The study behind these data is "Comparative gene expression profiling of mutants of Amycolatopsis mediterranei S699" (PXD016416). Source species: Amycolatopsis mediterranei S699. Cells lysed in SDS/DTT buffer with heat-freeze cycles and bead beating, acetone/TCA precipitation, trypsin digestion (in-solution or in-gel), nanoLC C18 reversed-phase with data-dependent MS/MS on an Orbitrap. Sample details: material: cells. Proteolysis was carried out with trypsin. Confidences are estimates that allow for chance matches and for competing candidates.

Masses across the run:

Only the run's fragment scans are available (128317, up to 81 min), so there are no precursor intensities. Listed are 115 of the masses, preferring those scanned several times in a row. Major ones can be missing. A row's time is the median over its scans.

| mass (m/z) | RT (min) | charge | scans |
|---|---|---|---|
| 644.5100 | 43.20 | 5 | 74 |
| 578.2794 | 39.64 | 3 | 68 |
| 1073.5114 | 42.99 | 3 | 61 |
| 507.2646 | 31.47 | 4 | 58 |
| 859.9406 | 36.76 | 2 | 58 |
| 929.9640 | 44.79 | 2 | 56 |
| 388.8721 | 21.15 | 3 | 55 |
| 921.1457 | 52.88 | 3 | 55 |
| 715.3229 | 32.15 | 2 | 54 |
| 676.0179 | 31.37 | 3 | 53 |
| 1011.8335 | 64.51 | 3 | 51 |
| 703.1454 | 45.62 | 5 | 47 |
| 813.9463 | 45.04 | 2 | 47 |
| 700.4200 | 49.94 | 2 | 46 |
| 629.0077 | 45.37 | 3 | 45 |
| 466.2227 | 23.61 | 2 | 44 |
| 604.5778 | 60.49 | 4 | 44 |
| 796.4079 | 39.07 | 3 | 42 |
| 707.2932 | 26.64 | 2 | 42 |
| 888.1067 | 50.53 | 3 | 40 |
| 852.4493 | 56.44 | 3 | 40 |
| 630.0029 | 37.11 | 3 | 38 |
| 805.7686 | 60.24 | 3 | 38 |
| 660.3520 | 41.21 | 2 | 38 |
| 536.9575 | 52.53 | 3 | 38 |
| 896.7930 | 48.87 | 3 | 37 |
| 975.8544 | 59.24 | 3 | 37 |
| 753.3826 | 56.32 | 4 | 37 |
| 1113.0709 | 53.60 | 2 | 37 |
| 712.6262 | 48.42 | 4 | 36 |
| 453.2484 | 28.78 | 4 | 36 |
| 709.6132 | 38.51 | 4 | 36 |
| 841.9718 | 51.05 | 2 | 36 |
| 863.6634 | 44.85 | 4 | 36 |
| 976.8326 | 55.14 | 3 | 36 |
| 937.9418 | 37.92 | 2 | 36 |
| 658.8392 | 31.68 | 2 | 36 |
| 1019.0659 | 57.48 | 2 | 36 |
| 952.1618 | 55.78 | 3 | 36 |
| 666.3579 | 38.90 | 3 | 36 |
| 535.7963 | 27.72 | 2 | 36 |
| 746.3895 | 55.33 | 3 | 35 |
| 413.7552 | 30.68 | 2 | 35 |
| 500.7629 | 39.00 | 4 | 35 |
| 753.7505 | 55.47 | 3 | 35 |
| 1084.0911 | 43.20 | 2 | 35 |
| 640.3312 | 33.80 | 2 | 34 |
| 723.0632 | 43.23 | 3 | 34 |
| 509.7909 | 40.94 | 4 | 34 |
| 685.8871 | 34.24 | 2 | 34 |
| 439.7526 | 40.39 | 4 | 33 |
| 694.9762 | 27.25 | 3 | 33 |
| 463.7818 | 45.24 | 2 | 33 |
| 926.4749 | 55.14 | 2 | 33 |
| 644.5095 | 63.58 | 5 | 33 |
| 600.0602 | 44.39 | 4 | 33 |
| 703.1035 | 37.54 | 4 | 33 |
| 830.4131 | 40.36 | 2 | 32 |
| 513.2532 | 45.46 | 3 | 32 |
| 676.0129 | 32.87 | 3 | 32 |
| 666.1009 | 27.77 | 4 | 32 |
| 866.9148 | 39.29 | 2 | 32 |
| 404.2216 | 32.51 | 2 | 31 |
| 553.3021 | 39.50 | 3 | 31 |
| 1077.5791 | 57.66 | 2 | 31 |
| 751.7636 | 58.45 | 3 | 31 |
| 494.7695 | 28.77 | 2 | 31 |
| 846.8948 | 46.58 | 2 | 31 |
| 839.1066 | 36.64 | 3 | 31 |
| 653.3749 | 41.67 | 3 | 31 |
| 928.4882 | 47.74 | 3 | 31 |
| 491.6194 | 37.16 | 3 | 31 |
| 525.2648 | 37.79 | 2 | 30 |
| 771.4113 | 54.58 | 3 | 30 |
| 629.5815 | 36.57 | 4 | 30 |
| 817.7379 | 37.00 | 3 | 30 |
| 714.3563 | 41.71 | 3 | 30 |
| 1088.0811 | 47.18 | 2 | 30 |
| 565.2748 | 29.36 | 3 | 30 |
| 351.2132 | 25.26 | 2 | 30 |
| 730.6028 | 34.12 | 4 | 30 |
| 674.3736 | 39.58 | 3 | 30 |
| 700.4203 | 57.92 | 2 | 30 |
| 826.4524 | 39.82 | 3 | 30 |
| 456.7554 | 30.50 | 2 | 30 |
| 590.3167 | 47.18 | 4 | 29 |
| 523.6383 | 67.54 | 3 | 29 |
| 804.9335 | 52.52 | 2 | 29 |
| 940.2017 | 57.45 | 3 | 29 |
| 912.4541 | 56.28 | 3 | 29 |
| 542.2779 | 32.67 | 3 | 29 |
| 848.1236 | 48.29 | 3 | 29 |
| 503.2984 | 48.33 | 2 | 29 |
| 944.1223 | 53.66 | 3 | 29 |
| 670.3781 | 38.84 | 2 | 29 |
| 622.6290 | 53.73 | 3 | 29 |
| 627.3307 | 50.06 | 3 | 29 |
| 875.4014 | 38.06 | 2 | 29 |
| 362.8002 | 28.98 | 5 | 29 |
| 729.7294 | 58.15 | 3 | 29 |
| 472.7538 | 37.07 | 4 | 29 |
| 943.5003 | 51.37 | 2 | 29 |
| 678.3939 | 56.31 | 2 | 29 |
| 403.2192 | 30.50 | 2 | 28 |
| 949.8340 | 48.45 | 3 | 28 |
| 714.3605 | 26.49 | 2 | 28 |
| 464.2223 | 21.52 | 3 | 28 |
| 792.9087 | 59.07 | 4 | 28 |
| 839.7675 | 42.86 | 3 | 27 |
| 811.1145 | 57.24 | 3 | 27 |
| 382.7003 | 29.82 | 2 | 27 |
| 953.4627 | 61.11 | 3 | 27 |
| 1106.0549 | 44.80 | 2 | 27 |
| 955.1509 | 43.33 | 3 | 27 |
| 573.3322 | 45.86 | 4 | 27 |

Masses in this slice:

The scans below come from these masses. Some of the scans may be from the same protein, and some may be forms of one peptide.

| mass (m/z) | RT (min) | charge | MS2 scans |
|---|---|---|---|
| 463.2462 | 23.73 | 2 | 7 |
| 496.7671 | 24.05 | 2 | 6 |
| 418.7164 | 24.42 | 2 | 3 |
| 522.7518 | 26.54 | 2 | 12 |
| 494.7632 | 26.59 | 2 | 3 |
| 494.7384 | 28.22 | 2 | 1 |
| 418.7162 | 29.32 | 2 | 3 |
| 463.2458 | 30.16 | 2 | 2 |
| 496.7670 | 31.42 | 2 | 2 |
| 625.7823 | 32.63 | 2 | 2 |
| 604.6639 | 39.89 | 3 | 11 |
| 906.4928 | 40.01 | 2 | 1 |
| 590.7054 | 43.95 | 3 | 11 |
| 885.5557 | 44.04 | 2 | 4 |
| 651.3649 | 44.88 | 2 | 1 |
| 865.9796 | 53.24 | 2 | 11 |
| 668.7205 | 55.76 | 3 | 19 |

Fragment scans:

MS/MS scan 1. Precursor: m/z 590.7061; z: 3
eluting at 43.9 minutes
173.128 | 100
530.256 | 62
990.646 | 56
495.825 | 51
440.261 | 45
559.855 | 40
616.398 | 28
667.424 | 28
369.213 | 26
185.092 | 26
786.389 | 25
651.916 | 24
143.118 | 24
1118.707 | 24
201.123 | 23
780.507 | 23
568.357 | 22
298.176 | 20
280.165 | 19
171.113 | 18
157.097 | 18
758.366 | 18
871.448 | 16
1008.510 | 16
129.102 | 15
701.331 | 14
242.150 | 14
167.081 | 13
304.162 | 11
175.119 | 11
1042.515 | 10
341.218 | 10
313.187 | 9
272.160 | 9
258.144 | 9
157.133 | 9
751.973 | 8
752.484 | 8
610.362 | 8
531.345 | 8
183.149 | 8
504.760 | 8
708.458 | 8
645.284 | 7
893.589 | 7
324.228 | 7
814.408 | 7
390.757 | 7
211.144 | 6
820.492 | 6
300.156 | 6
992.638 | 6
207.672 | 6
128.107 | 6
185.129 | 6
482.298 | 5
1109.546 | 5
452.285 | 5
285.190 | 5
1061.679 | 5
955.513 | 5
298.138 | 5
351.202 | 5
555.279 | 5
Call: VAPSLAIGAPIIVKPAPR
Probability: 99%
From: NAD-dependent aldehyde dehydrogenase (RAM_03975, A0A9R0NRG6)
Marked peaks: a2 143.118 | PS-CO internal 157.097 | LA-CO internal 157.133 | PS-H2O internal 167.081 | b2 171.113 | y1 175.119 | PI-CO internal 183.149 | PS internal 185.092 | LA internal 185.129 | PI internal 211.144 | AIG internal 242.150 | SLA internal 272.160 | PSL-H2O internal 280.165 | PSL internal 298.176 | AIGA internal 313.187 | PII internal 324.228 | APSL internal 369.213 | y7^2 390.757 | y4 440.261 | PSLAI internal 482.298 | y9^2 495.825 | y10^2 531.345 | y11^2 559.855 | y5 568.357 | y12^2 616.398 | y13^2 651.916 | y6 667.424 | y14^2 708.458 | y15^2 751.973 | y7 780.507 | y8 893.589 | y9 990.646 | y10 1061.679 | y11 1118.707
Another precursor seems to contribute: TVGIEYTHILDPEER (3+), giving b2 201.123 | b3 258.144 | y2 304.162 | y4 530.256 | y5 645.284 | y6 758.366 | y7 871.448 | y8 1008.510

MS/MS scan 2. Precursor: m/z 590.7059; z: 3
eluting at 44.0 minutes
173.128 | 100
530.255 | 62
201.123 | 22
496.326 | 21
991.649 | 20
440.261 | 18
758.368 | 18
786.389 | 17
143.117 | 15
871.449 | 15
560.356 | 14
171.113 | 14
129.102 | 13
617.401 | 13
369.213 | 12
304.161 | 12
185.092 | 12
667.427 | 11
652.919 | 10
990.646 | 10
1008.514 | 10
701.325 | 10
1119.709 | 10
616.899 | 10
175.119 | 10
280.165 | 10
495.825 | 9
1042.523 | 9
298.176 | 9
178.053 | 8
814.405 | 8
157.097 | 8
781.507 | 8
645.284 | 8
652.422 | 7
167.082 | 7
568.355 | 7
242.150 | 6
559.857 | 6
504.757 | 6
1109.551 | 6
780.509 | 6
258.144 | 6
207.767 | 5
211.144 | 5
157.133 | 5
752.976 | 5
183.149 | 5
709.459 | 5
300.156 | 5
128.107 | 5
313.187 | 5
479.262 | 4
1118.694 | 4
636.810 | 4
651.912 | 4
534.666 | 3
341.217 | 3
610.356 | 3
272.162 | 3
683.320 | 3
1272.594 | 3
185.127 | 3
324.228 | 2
Same precursor as scan 1 and at about the same time. Recurring here: that scan's y5, y6, y7, y9, y9^2, y11, y11^2 and y13^2.
Call: VAPSLAIGAPIIVKPAPR
Probability: 99%
From: NAD-dependent aldehyde dehydrogenase (RAM_03975, A0A9R0NRG6)
Marked peaks: a2 143.117 | b2 171.113 | y1 175.119 | y4 440.261 | y9^2 495.825 | y11^2 559.857 | y5 568.355 | y13^2 651.912 | y6 667.427 | y7 780.509 | y9 990.646 | y11 1118.694
Another precursor seems to contribute: TVGIEYTHILDPEER (3+), giving b2 201.123 | b3 258.144 | y2 304.161 | y4 530.255 | y5 645.284 | y6 758.368 | y7 871.449 | y8 1008.514 | y9 1109.551

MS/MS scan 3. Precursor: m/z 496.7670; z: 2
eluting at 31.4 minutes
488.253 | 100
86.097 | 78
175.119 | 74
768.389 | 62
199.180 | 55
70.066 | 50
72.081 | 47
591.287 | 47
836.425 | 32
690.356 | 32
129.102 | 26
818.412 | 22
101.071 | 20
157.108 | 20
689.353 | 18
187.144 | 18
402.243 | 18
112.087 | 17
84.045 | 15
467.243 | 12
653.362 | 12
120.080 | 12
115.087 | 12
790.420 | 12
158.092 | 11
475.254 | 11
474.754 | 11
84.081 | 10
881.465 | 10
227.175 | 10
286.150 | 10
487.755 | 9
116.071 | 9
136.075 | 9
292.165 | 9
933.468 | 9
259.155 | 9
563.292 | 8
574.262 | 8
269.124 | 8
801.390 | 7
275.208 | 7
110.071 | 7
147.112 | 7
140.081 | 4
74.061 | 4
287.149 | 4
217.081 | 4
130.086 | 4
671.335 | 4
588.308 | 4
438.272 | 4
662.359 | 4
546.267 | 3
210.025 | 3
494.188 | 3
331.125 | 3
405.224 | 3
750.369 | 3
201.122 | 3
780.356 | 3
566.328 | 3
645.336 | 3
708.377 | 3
Call: RFTGEVQR
Probability: 99%
From: NAD-dependent aldehyde dehydrogenase (RAM_03975, A0A9R0NRG6)
Marked peaks: Imm-V 72.081 | Imm-T 74.061 | Imm-E-H2O 84.045 | Imm-Q 101.071 | Imm-R-NH3 112.087 | Imm-F 120.080 | y1-H2O 157.108 | y1-NH3 158.092 | y1 175.119 | y2-NH3 286.150 | b2-NH3 287.149 | y3 402.243 | b3 405.224 | precursor-NH3^2 488.253 | a5 563.292 | b5-NH3 574.262 | y5 588.308 | b5 591.287 | a6 662.359 | y6 689.353 | b6 690.356 | a7 790.420 | b7-NH3 801.390 | b7 818.412 | y7 836.425

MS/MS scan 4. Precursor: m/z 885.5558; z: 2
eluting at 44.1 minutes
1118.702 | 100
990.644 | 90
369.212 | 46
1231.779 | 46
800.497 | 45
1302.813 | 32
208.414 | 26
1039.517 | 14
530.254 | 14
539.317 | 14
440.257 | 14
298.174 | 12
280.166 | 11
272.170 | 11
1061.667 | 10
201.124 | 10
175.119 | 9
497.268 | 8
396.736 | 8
Same neutral mass as scan 1, at another charge and at about the same time. Shared peaks include scan 1's y1, y4, y9, y10 and y11.
Call: VAPSLAIGAPIIVKPAPR
Probability: 99%
From: NAD-dependent aldehyde dehydrogenase (RAM_03975, A0A9R0NRG6)
Marked peaks: y1 175.119 | SL internal 201.124 | y2 272.170 | PSL-H2O internal 280.166 | PSL internal 298.174 | APSL internal 369.212 | y4 440.257 | b6 539.317 | y16^2 800.497 | y9 990.644 | y10 1061.667 | y11 1118.702 | y12 1231.779 | y13 1302.813

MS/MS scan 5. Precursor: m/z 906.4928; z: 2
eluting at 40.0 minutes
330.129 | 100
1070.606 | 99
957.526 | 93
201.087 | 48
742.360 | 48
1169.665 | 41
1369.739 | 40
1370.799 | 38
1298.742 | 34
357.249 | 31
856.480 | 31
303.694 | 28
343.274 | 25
Call: AEEIAEVITAENGKPLK
Probability: 90%
From: NAD-dependent aldehyde dehydrogenase (RAM_03975, A0A9R0NRG6)
Marked peaks: b2 201.087 | b3 330.129 | y3 357.249 | b7 742.360 | y8 856.480 | y9 957.526 | y10 1070.606 | y12 1298.742

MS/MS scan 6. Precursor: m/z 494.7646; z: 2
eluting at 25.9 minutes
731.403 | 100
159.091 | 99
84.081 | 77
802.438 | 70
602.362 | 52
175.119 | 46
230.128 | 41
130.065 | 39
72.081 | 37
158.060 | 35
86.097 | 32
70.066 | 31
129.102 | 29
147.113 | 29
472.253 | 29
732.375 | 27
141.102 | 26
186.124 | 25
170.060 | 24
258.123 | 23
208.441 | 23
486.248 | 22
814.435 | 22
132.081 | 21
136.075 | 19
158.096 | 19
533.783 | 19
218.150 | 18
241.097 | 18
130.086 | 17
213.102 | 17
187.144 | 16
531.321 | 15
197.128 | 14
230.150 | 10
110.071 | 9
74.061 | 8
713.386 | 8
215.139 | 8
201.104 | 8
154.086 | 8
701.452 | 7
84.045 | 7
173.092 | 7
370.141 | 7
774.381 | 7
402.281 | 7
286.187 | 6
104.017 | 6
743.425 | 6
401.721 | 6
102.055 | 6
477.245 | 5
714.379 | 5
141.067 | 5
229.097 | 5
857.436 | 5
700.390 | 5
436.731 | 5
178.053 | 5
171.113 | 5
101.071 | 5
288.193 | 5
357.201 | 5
Call: WAEAEVKR
Probability: 99%
From: NAD-dependent aldehyde dehydrogenase (RAM_03975, A0A9R0NRG6)
Marked peaks: Imm-V 72.081 | Imm-E-H2O 84.045 | Imm-K-NH3 84.081 | Imm-E 102.055 | Imm-W 159.091 | y1 175.119 | a2 230.128 | b2 258.123 | y2-NH3 286.187 | y6-H2O^2 357.201 | y7^2 401.721 | y3 402.281 | precursor-NH3^2 486.248 | y4 531.321 | y5 602.362 | y6-H2O 713.386 | y6-NH3 714.379 | y6 731.403 | y7 802.438

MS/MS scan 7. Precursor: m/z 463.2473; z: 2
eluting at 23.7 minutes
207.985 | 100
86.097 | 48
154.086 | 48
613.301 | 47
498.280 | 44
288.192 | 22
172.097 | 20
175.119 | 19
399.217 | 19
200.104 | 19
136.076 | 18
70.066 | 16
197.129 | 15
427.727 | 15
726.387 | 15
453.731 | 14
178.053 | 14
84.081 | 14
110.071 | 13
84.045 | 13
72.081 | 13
Call: AGALDHVSR
Probability: 99%
From: NAD-dependent aldehyde dehydrogenase (RAM_03975, A0A9R0NRG6)
Marked peaks: Imm-V 72.081 | Imm-L/I 86.097 | Imm-H 110.071 | y1 175.119 | b3 200.104 | y7^2 399.217 | y8^2 427.727 | y4 498.280 | y5 613.301 | y6 726.387

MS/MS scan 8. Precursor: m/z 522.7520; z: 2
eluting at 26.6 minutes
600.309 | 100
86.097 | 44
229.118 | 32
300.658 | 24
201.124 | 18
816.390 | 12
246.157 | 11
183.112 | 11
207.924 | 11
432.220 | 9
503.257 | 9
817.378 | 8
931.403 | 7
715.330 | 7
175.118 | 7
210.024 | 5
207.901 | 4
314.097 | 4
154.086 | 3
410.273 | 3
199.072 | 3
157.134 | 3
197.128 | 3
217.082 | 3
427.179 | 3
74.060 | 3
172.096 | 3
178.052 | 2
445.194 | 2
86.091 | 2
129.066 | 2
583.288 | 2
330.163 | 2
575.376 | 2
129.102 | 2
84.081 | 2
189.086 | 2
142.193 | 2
Call: LDTDPAGEAR
Probability: 99%
From: NAD-dependent aldehyde dehydrogenase (RAM_03975, A0A9R0NRG6)
Marked peaks: Imm-T 74.060 | Imm-L/I 86.097 | AG internal 129.066 | y1 175.118 | DT-CO internal 189.086 | DT-H2O internal 199.072 | a2 201.124 | DT internal 217.082 | b2 229.118 | y2 246.157 | y6^2 300.658 | b3 330.163 | b4-H2O 427.179 | y4 432.220 | b4 445.194 | y5 503.257 | y6-NH3 583.288 | y6 600.309 | y7 715.330 | y8 816.390 | y9 931.403

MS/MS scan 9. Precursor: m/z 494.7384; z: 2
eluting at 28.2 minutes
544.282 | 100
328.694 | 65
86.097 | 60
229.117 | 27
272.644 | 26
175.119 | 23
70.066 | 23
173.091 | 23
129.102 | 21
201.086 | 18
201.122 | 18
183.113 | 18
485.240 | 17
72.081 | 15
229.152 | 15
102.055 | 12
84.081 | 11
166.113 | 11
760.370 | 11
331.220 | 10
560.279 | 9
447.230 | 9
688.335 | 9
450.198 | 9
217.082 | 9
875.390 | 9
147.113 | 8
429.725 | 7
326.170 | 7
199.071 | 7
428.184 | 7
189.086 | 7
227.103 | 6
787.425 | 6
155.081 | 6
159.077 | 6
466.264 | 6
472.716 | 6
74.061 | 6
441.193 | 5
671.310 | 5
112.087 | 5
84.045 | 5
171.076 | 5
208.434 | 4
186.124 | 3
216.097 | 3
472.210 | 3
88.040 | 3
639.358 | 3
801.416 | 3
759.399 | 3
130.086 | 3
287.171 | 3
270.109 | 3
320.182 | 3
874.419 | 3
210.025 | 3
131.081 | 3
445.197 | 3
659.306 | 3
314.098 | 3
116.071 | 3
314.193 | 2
Call: LDTDPGGTGR
Probability: 98%
From: a variant or close relative of NAD-dependent aldehyde dehydrogenase (RAM_03975, A0A9R0NRG6)
Marked peaks: Imm-P 70.066 | Imm-T 74.061 | Imm-L/I 86.097 | Imm-D 88.040 | Imm-R-NH3 112.087 | GT-CO internal 131.081 | PG internal 155.081 | GT internal 159.077 | y1 175.119 | DT-CO internal 189.086 | DT-H2O internal 199.071 | a2 201.122 | GGT internal 216.097 | DT internal 217.082 | b2 229.117 | DPG internal 270.109 | y6^2 272.644 | b4 445.197 | y5 447.230 | y6 544.282 | y7 659.306 | y8 760.370 | y9 875.390

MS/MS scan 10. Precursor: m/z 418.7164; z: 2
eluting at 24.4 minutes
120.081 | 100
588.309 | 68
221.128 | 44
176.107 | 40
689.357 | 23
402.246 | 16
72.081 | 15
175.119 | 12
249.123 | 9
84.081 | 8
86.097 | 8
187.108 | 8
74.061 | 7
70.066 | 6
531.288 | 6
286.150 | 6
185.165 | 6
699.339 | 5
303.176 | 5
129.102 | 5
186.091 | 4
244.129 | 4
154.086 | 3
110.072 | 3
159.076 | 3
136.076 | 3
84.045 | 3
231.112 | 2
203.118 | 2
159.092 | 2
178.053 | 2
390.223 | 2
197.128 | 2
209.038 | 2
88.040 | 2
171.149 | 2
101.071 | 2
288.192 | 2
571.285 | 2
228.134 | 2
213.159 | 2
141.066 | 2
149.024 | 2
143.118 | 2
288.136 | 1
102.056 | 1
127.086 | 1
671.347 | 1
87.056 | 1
Relative to scan 3, the neutral mass is about 156.10 Da lighter. Shared peaks include scan 3's y1, y3, y5 and y6. Moved by the same mass: that scan's b3 to 249.123 (b2 here).
Call: FTGEVQR
Probability: 99%
From: NAD-dependent aldehyde dehydrogenase (RAM_03975, A0A9R0NRG6)
Marked peaks: Imm-V 72.081 | Imm-T 74.061 | Imm-E-H2O 84.045 | Imm-Q 101.071 | Imm-E 102.056 | Imm-F 120.081 | TG-H2O internal 141.066 | TG internal 159.076 | y1 175.119 | a2 221.128 | VQ internal 228.134 | b2-H2O 231.112 | b2 249.123 | y2-NH3 286.150 | b3-H2O 288.136 | y2 303.176 | y3 402.246 | y4 531.288 | y5-NH3 571.285 | y5 588.309 | y6-H2O 671.347 | y6 689.357

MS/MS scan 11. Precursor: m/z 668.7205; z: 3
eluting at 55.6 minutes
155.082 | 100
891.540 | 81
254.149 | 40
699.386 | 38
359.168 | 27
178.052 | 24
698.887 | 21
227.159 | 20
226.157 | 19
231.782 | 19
Call: GPVLGIAPFNFPLNLVAHK
Probability: 60%
From: NAD-dependent aldehyde dehydrogenase (RAM_03975, A0A9R0NRG6), if the peptide is right
Marked peaks: b2 155.082 | a3 226.157 | b3 254.149 | PFN internal 359.168 | y12^2 698.887 | y8 891.540

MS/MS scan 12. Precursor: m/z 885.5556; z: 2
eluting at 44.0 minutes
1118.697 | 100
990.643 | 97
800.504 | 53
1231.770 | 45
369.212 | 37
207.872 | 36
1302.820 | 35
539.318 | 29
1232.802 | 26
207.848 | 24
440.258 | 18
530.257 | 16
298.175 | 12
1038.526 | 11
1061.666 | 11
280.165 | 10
The same neutral mass as scan 1, at another charge and at about the same time. Shared peaks include scan 1's y4, y9, y10 and y11.
Call: VAPSLAIGAPIIVKPAPR
Probability: 90%
From: NAD-dependent aldehyde dehydrogenase (RAM_03975, A0A9R0NRG6)
Marked peaks: PSL-H2O internal 280.165 | PSL internal 298.175 | APSL internal 369.212 | y4 440.258 | b6 539.318 | y16^2 800.504 | y9 990.643 | y10 1061.666 | y11 1118.697 | y12 1231.770 | y13 1302.820

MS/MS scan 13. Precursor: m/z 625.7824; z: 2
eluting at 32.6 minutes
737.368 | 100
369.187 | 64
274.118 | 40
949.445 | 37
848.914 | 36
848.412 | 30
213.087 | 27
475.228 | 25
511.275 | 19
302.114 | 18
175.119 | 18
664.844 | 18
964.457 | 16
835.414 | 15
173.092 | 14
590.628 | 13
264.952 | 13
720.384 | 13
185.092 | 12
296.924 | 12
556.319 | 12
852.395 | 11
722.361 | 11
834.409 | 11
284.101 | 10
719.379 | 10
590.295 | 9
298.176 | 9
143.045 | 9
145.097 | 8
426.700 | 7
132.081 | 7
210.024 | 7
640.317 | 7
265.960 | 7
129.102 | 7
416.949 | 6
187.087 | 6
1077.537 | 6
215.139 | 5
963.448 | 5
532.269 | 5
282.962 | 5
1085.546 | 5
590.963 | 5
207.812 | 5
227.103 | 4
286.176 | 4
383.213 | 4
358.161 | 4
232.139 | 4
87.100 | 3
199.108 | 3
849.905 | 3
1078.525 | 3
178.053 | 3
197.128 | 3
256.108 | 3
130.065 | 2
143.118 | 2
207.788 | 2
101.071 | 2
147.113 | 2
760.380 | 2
Call: DWPDPEGAAHR
Probability: 99%
From: NAD-dependent aldehyde dehydrogenase (RAM_03975, A0A9R0NRG6)
Marked peaks: y1 175.119 | PD-CO internal 185.092 | PE-CO internal 199.108 | PD internal 213.087 | PE internal 227.103 | a2 274.118 | b2-H2O 284.101 | b2 302.114 | y7^2 369.187 | y3 383.213 | y8^2 426.700 | y9^2 475.228 | y5 511.275 | y6 640.317 | y7 737.368 | y8 852.395 | y9 949.445
Another precursor seems to contribute: TAIEDYPVQGR (2+), giving b2 173.092 | y2 232.139 | b3 286.176 | y5 556.319 | y6 719.379 | y7 834.409 | y8 963.448

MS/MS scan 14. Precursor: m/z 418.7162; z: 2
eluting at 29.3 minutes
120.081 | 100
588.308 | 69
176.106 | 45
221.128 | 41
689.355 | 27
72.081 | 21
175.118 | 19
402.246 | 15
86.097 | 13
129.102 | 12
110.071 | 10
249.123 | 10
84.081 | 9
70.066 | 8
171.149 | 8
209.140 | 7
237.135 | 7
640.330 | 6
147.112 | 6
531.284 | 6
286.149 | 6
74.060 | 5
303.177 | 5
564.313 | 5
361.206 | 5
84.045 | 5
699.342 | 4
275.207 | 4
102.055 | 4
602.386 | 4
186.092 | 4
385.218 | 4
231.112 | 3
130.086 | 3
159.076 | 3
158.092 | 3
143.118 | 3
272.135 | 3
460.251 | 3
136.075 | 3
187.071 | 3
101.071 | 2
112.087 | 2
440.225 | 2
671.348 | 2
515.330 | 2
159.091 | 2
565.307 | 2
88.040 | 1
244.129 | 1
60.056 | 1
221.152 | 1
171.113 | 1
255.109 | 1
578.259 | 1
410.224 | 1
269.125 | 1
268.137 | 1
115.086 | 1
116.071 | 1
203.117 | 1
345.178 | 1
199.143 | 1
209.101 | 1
Same precursor as scan 10, but 5 min later. Recurring here: scan 10's b2, y1, y2, y3, y4, y5 and y6.
Call: FTGEVQR
Probability: 99%
From: NAD-dependent aldehyde dehydrogenase (RAM_03975, A0A9R0NRG6)
Marked peaks: Imm-V 72.081 | Imm-T 74.060 | Imm-E-H2O 84.045 | Imm-Q 101.071 | Imm-E 102.055 | Imm-R-NH3 112.087 | Imm-F 120.081 | y1-NH3 158.092 | TG internal 159.076 | y1 175.118 | GE internal 187.071 | a2 221.128 | b2-H2O 231.112 | b2 249.123 | y2-NH3 286.149 | y2 303.177 | y6^2 345.178 | y3-NH3 385.218 | y3 402.246 | y4 531.284 | y5 588.308 | y6-H2O 671.348 | y6 689.355

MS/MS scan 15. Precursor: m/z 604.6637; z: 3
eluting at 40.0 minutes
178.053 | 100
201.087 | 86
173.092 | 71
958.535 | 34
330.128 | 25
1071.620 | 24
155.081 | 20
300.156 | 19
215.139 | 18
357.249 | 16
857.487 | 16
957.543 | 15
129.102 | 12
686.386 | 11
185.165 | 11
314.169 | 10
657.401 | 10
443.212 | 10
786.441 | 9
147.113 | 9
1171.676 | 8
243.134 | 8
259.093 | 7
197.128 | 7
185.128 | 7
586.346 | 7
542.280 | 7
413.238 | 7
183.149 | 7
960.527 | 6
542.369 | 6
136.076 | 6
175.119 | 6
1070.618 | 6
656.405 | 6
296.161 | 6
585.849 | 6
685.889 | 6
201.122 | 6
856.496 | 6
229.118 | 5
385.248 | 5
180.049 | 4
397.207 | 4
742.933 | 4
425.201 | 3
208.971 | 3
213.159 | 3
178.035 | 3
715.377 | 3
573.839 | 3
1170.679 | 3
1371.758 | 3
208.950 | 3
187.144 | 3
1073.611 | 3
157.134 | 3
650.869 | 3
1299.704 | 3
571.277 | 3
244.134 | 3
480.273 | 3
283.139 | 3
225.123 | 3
Same neutral mass as scan 5, at another charge and at about the same time. Shared peaks include that scan's b2, b3, y3, y8, y9 and y10.
Call: AEEIAEVITAENGKPLK
Probability: 99%
From: NAD-dependent aldehyde dehydrogenase (RAM_03975, A0A9R0NRG6)
Marked peaks: y1-H2O 129.102 | y1 147.113 | a2 173.092 | b2 201.087 | EIA-H2O internal 296.161 | AEV internal 300.156 | EIA internal 314.169 | b3 330.128 | y3 357.249 | IAEV internal 413.238 | b4-H2O 425.201 | b4 443.212 | y5 542.369 | y6 656.405 | y8 856.496 | y9 957.543 | y10 1070.618

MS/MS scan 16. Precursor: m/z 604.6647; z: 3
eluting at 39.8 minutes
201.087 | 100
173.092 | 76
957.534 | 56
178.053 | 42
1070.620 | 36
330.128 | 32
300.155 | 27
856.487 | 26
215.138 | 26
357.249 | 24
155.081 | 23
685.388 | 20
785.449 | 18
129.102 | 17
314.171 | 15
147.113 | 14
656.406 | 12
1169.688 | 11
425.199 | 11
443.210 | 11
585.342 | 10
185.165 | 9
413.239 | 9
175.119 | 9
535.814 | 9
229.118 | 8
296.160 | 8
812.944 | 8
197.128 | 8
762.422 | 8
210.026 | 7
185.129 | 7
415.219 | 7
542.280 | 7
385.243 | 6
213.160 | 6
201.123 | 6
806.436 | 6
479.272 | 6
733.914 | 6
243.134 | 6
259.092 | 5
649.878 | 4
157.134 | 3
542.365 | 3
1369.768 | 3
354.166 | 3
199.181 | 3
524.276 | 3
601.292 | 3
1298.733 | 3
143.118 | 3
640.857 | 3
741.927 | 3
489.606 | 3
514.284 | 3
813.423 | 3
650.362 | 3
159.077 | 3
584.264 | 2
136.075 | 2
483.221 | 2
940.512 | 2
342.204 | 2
The same neutral mass as scan 5, in a different charge state and at about the same time. Shared peaks include that scan's b2, b3, y3, y8, y9, y10 and y12.
Call: AEEIAEVITAENGKPLK
Probability: 99%
From: NAD-dependent aldehyde dehydrogenase (RAM_03975, A0A9R0NRG6)
Marked peaks: y1-H2O 129.102 | y1 147.113 | IA-CO internal 157.134 | a2 173.092 | IA internal 185.129 | VI-CO internal 185.165 | IT-H2O internal 197.128 | b2 201.087 | EV-CO internal 201.123 | VI internal 213.160 | IT internal 215.138 | EV internal 229.118 | EI internal 243.134 | EE internal 259.092 | EIA-H2O internal 296.160 | AEV internal 300.155 | EIA internal 314.171 | b3 330.128 | EVI internal 342.204 | y3 357.249 | VITA internal 385.243 | IAEV internal 413.239 | a4 415.219 | b4-H2O 425.199 | b4 443.210 | y9^2 479.272 | y10^2 535.814 | y5 542.365 | y11^2 585.342 | y12-H2O^2 640.857 | y6 656.406 | y13^2 685.388 | y14^2 741.927 | y7 785.449 | y8 856.487 | y9-NH3 940.512 | y9 957.534 | y10 1070.620 | y11 1169.688 | y12 1298.733 | y13 1369.768

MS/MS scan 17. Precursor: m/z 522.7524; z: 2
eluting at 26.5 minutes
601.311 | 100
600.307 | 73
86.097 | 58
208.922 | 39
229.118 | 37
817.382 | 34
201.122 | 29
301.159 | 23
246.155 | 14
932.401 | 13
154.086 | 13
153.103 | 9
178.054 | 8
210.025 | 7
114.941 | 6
Same precursor as scan 8 and at about the same time. Shared peaks include scan 8's b2, y2 and y6.
Call: LDTDPAGEAR
Probability: 90%
From: NAD-dependent aldehyde dehydrogenase (RAM_03975, A0A9R0NRG6)
Marked peaks: Imm-L/I 86.097 | a2 201.122 | b2 229.118 | y2 246.155 | y6 600.307

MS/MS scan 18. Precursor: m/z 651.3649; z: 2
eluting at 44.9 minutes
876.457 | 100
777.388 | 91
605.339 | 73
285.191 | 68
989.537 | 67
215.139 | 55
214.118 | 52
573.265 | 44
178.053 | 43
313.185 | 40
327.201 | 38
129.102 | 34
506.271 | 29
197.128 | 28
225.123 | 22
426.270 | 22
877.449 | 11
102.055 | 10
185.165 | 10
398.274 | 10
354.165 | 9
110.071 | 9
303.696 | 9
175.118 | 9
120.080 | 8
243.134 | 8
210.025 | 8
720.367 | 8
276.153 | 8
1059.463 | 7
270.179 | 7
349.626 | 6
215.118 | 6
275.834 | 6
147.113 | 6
Call: VGGVIVGDVPSFR
Probability: 99%
From: a variant or close relative of NAD-dependent aldehyde dehydrogenase (RAM_03975, A0A9R0NRG6)
Marked peaks: Imm-F 120.080 | a2 129.102 | y1 175.118 | VP internal 197.128 | b3 214.118 | GVI internal 270.179 | a4 285.191 | b4 313.185 | GGVI internal 327.201 | a5 398.274 | b5 426.270 | y4 506.271 | y5 605.339 | y6 720.367 | y7 777.388 | y8 876.457 | y9 989.537

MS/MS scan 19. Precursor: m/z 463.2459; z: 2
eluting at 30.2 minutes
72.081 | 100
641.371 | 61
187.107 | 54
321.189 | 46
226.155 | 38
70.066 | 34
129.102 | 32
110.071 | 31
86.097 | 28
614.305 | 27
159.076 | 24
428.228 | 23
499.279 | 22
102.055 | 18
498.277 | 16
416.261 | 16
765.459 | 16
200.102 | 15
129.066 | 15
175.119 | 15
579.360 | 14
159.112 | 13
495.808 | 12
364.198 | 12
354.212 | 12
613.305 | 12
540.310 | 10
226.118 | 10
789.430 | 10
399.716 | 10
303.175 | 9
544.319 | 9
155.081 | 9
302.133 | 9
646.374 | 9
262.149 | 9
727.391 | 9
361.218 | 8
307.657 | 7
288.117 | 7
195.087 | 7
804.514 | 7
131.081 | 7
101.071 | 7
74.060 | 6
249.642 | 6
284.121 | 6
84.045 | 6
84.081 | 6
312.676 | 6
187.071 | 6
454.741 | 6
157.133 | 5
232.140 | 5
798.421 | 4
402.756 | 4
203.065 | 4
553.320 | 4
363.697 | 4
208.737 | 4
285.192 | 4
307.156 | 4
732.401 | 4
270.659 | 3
Same precursor as scan 7, but 6 min later. Recurring here: that scan's b3, y1, y4 and y5.
Call: AGALDHVSR
Probability: 99%
From: NAD-dependent aldehyde dehydrogenase (RAM_03975, A0A9R0NRG6)
Marked peaks: Imm-V 72.081 | Imm-L/I 86.097 | a2 101.071 | Imm-H 110.071 | b2 129.066 | y1 175.119 | b3 200.102 | y4^2 249.642 | y2 262.149 | y5^2 307.156 | y3 361.218 | y6^2 363.697 | y4 498.277 | y5 613.305

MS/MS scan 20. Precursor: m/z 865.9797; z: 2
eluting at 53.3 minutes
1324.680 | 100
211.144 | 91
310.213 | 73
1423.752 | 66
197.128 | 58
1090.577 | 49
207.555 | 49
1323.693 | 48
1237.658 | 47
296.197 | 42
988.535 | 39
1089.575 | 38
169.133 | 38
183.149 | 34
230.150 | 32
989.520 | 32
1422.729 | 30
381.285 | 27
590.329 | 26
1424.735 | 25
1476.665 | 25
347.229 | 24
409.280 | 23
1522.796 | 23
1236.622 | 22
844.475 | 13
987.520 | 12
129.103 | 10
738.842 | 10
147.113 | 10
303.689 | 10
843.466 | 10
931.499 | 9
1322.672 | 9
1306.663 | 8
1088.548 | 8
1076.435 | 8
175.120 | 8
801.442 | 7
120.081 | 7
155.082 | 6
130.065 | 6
Call: LPVVSFTGSGPVGWSLK
Probability: 99%
From: NAD-dependent aldehyde dehydrogenase (RAM_03975, A0A9R0NRG6)
Marked peaks: Imm-F 120.081 | y1-H2O 129.103 | y1 147.113 | a2 183.149 | b2 211.144 | PVV internal 296.197 | b3 310.213 | y3 347.229 | a4 381.285 | b4 409.280 | y5 590.329 | b8 801.442 | y8 843.466 | y10 987.520 | y13 1322.672

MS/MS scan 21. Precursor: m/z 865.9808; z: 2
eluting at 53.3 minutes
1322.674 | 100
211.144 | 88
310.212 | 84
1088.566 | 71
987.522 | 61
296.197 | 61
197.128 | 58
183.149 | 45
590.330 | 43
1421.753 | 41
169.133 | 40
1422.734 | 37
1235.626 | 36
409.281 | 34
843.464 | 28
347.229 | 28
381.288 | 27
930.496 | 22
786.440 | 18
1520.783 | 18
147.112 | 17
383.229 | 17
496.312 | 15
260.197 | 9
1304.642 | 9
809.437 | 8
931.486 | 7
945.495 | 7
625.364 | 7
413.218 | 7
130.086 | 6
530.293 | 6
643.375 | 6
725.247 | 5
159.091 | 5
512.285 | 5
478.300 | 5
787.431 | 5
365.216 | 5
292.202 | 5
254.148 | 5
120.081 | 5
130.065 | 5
Same precursor as scan 20 and at about the same time. Shared peaks include that scan's b3, b4, y1, y3, y5, y8, y10 and y13.
Call: LPVVSFTGSGPVGWSLK
Probability: 99%
From: NAD-dependent aldehyde dehydrogenase (RAM_03975, A0A9R0NRG6)
Marked peaks: Imm-F 120.081 | y1-NH3 130.086 | y1 147.112 | Imm-W 159.091 | PV-CO internal 169.133 | a2 183.149 | PV internal 197.128 | b2 211.144 | GPV internal 254.148 | y2 260.197 | b3-H2O 292.202 | PVV internal 296.197 | b3 310.212 | y3 347.229 | a4 381.288 | PVVS internal 383.229 | b4 409.281 | b5-H2O 478.300 | b5 496.312 | PVVSF internal 530.293 | y5 590.330 | b6-H2O 625.364 | b6 643.375 | y7 786.440 | y16^2 809.437 | y8 843.464 | y9 930.496 | b10 945.495 | y10 987.522 | y11 1088.566 | y12 1235.626 | y13-H2O 1304.642 | y13 1322.674 | y14 1421.753 | y15 1520.783

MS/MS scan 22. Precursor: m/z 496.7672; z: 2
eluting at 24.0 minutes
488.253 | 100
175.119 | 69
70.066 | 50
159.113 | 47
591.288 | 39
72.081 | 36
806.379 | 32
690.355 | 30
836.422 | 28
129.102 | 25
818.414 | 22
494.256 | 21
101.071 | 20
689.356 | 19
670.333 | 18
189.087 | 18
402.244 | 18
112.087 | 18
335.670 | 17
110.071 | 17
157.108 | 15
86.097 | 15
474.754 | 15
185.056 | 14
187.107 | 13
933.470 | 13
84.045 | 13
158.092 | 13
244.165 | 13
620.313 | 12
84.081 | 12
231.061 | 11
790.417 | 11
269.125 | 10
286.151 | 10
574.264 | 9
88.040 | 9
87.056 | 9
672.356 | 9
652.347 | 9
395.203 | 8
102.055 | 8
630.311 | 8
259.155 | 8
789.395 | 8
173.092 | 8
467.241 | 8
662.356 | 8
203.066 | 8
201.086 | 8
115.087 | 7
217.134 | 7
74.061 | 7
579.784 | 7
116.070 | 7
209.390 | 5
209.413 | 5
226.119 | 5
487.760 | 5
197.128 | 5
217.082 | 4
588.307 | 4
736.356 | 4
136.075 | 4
The same precursor as scan 3, but 7 min earlier. Recurring here: scan 3's b5, b6, b7, y1, y3, y5, y6 and y7.
Call: RFTGEVQR
Probability: 99%
From: NAD-dependent aldehyde dehydrogenase (RAM_03975, A0A9R0NRG6)
Marked peaks: Imm-V 72.081 | Imm-T 74.061 | Imm-E-H2O 84.045 | Imm-Q 101.071 | Imm-E 102.055 | Imm-R-NH3 112.087 | y1-H2O 157.108 | y1-NH3 158.092 | y1 175.119 | y2-NH3 286.151 | y3 402.244 | precursor-H2O^2 487.760 | precursor-NH3^2 488.253 | b5-NH3 574.264 | y5 588.307 | b5 591.288 | a6 662.356 | y6 689.356 | b6 690.355 | a7 790.417 | b7 818.414 | y7 836.422

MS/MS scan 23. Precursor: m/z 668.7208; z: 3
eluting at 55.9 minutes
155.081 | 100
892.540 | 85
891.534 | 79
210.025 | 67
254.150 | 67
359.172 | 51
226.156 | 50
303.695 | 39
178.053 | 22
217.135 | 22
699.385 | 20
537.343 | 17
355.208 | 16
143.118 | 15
Call: GPVLGIAPFNFPLNLVAHK
Probability: 90%
From: NAD-dependent aldehyde dehydrogenase (RAM_03975, A0A9R0NRG6)
Marked peaks: b2 155.081 | a3 226.156 | b3 254.150 | y3 355.208 | PFN internal 359.172 | b6 537.343 | y8 891.534 | y8 M+1 892.540

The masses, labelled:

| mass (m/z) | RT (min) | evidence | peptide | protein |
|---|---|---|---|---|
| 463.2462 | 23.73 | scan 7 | AGALDHVSR | NAD-dependent aldehyde dehydrogenase (A0A9R0NRG6) |
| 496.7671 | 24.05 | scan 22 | RFTGEVQR | NAD-dependent aldehyde dehydrogenase (A0A9R0NRG6) |
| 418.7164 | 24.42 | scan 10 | FTGEVQR | NAD-dependent aldehyde dehydrogenase (A0A9R0NRG6) |
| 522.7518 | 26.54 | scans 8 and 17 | LDTDPAGEAR | NAD-dependent aldehyde dehydrogenase (A0A9R0NRG6) |
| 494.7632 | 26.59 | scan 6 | WAEAEVKR | NAD-dependent aldehyde dehydrogenase (A0A9R0NRG6) |
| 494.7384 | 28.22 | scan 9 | LDTDPGGTGR | a variant or close relative of NAD-dependent aldehyde dehydrogenase (A0A9R0NRG6) |
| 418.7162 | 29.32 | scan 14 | FTGEVQR | NAD-dependent aldehyde dehydrogenase (A0A9R0NRG6) |
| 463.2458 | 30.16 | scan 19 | AGALDHVSR | NAD-dependent aldehyde dehydrogenase (A0A9R0NRG6) |
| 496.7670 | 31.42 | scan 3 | RFTGEVQR | NAD-dependent aldehyde dehydrogenase (A0A9R0NRG6) |
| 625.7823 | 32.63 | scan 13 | DWPDPEGAAHR | NAD-dependent aldehyde dehydrogenase (A0A9R0NRG6) |
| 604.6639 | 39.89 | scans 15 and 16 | AEEIAEVITAENGKPLK | NAD-dependent aldehyde dehydrogenase (A0A9R0NRG6) |
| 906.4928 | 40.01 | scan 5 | AEEIAEVITAENGKPLK | NAD-dependent aldehyde dehydrogenase (A0A9R0NRG6) |
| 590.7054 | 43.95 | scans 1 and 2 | VAPSLAIGAPIIVKPAPR | NAD-dependent aldehyde dehydrogenase (A0A9R0NRG6) |
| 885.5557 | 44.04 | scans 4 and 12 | VAPSLAIGAPIIVKPAPR | NAD-dependent aldehyde dehydrogenase (A0A9R0NRG6) |
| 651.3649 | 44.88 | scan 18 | VGGVIVGDVPSFR | a variant or close relative of NAD-dependent aldehyde dehydrogenase (A0A9R0NRG6) |
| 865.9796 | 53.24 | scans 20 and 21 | LPVVSFTGSGPVGWSLK | NAD-dependent aldehyde dehydrogenase (A0A9R0NRG6) |
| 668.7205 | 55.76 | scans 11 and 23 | GPVLGIAPFNFPLNLVAHK | NAD-dependent aldehyde dehydrogenase (A0A9R0NRG6) |

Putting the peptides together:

- Scans 1, 2, 3, 4, 5, 6, 7, 8, 9, 10, 12, 13, 14, 15, 16, 17, 18, 19, 20, 21, 22 and 23: 12 peptides of NAD-dependent aldehyde dehydrogenase (RAM_03975, A0A9R0NRG6) or of its close relatives. Scan 11 may belong here too.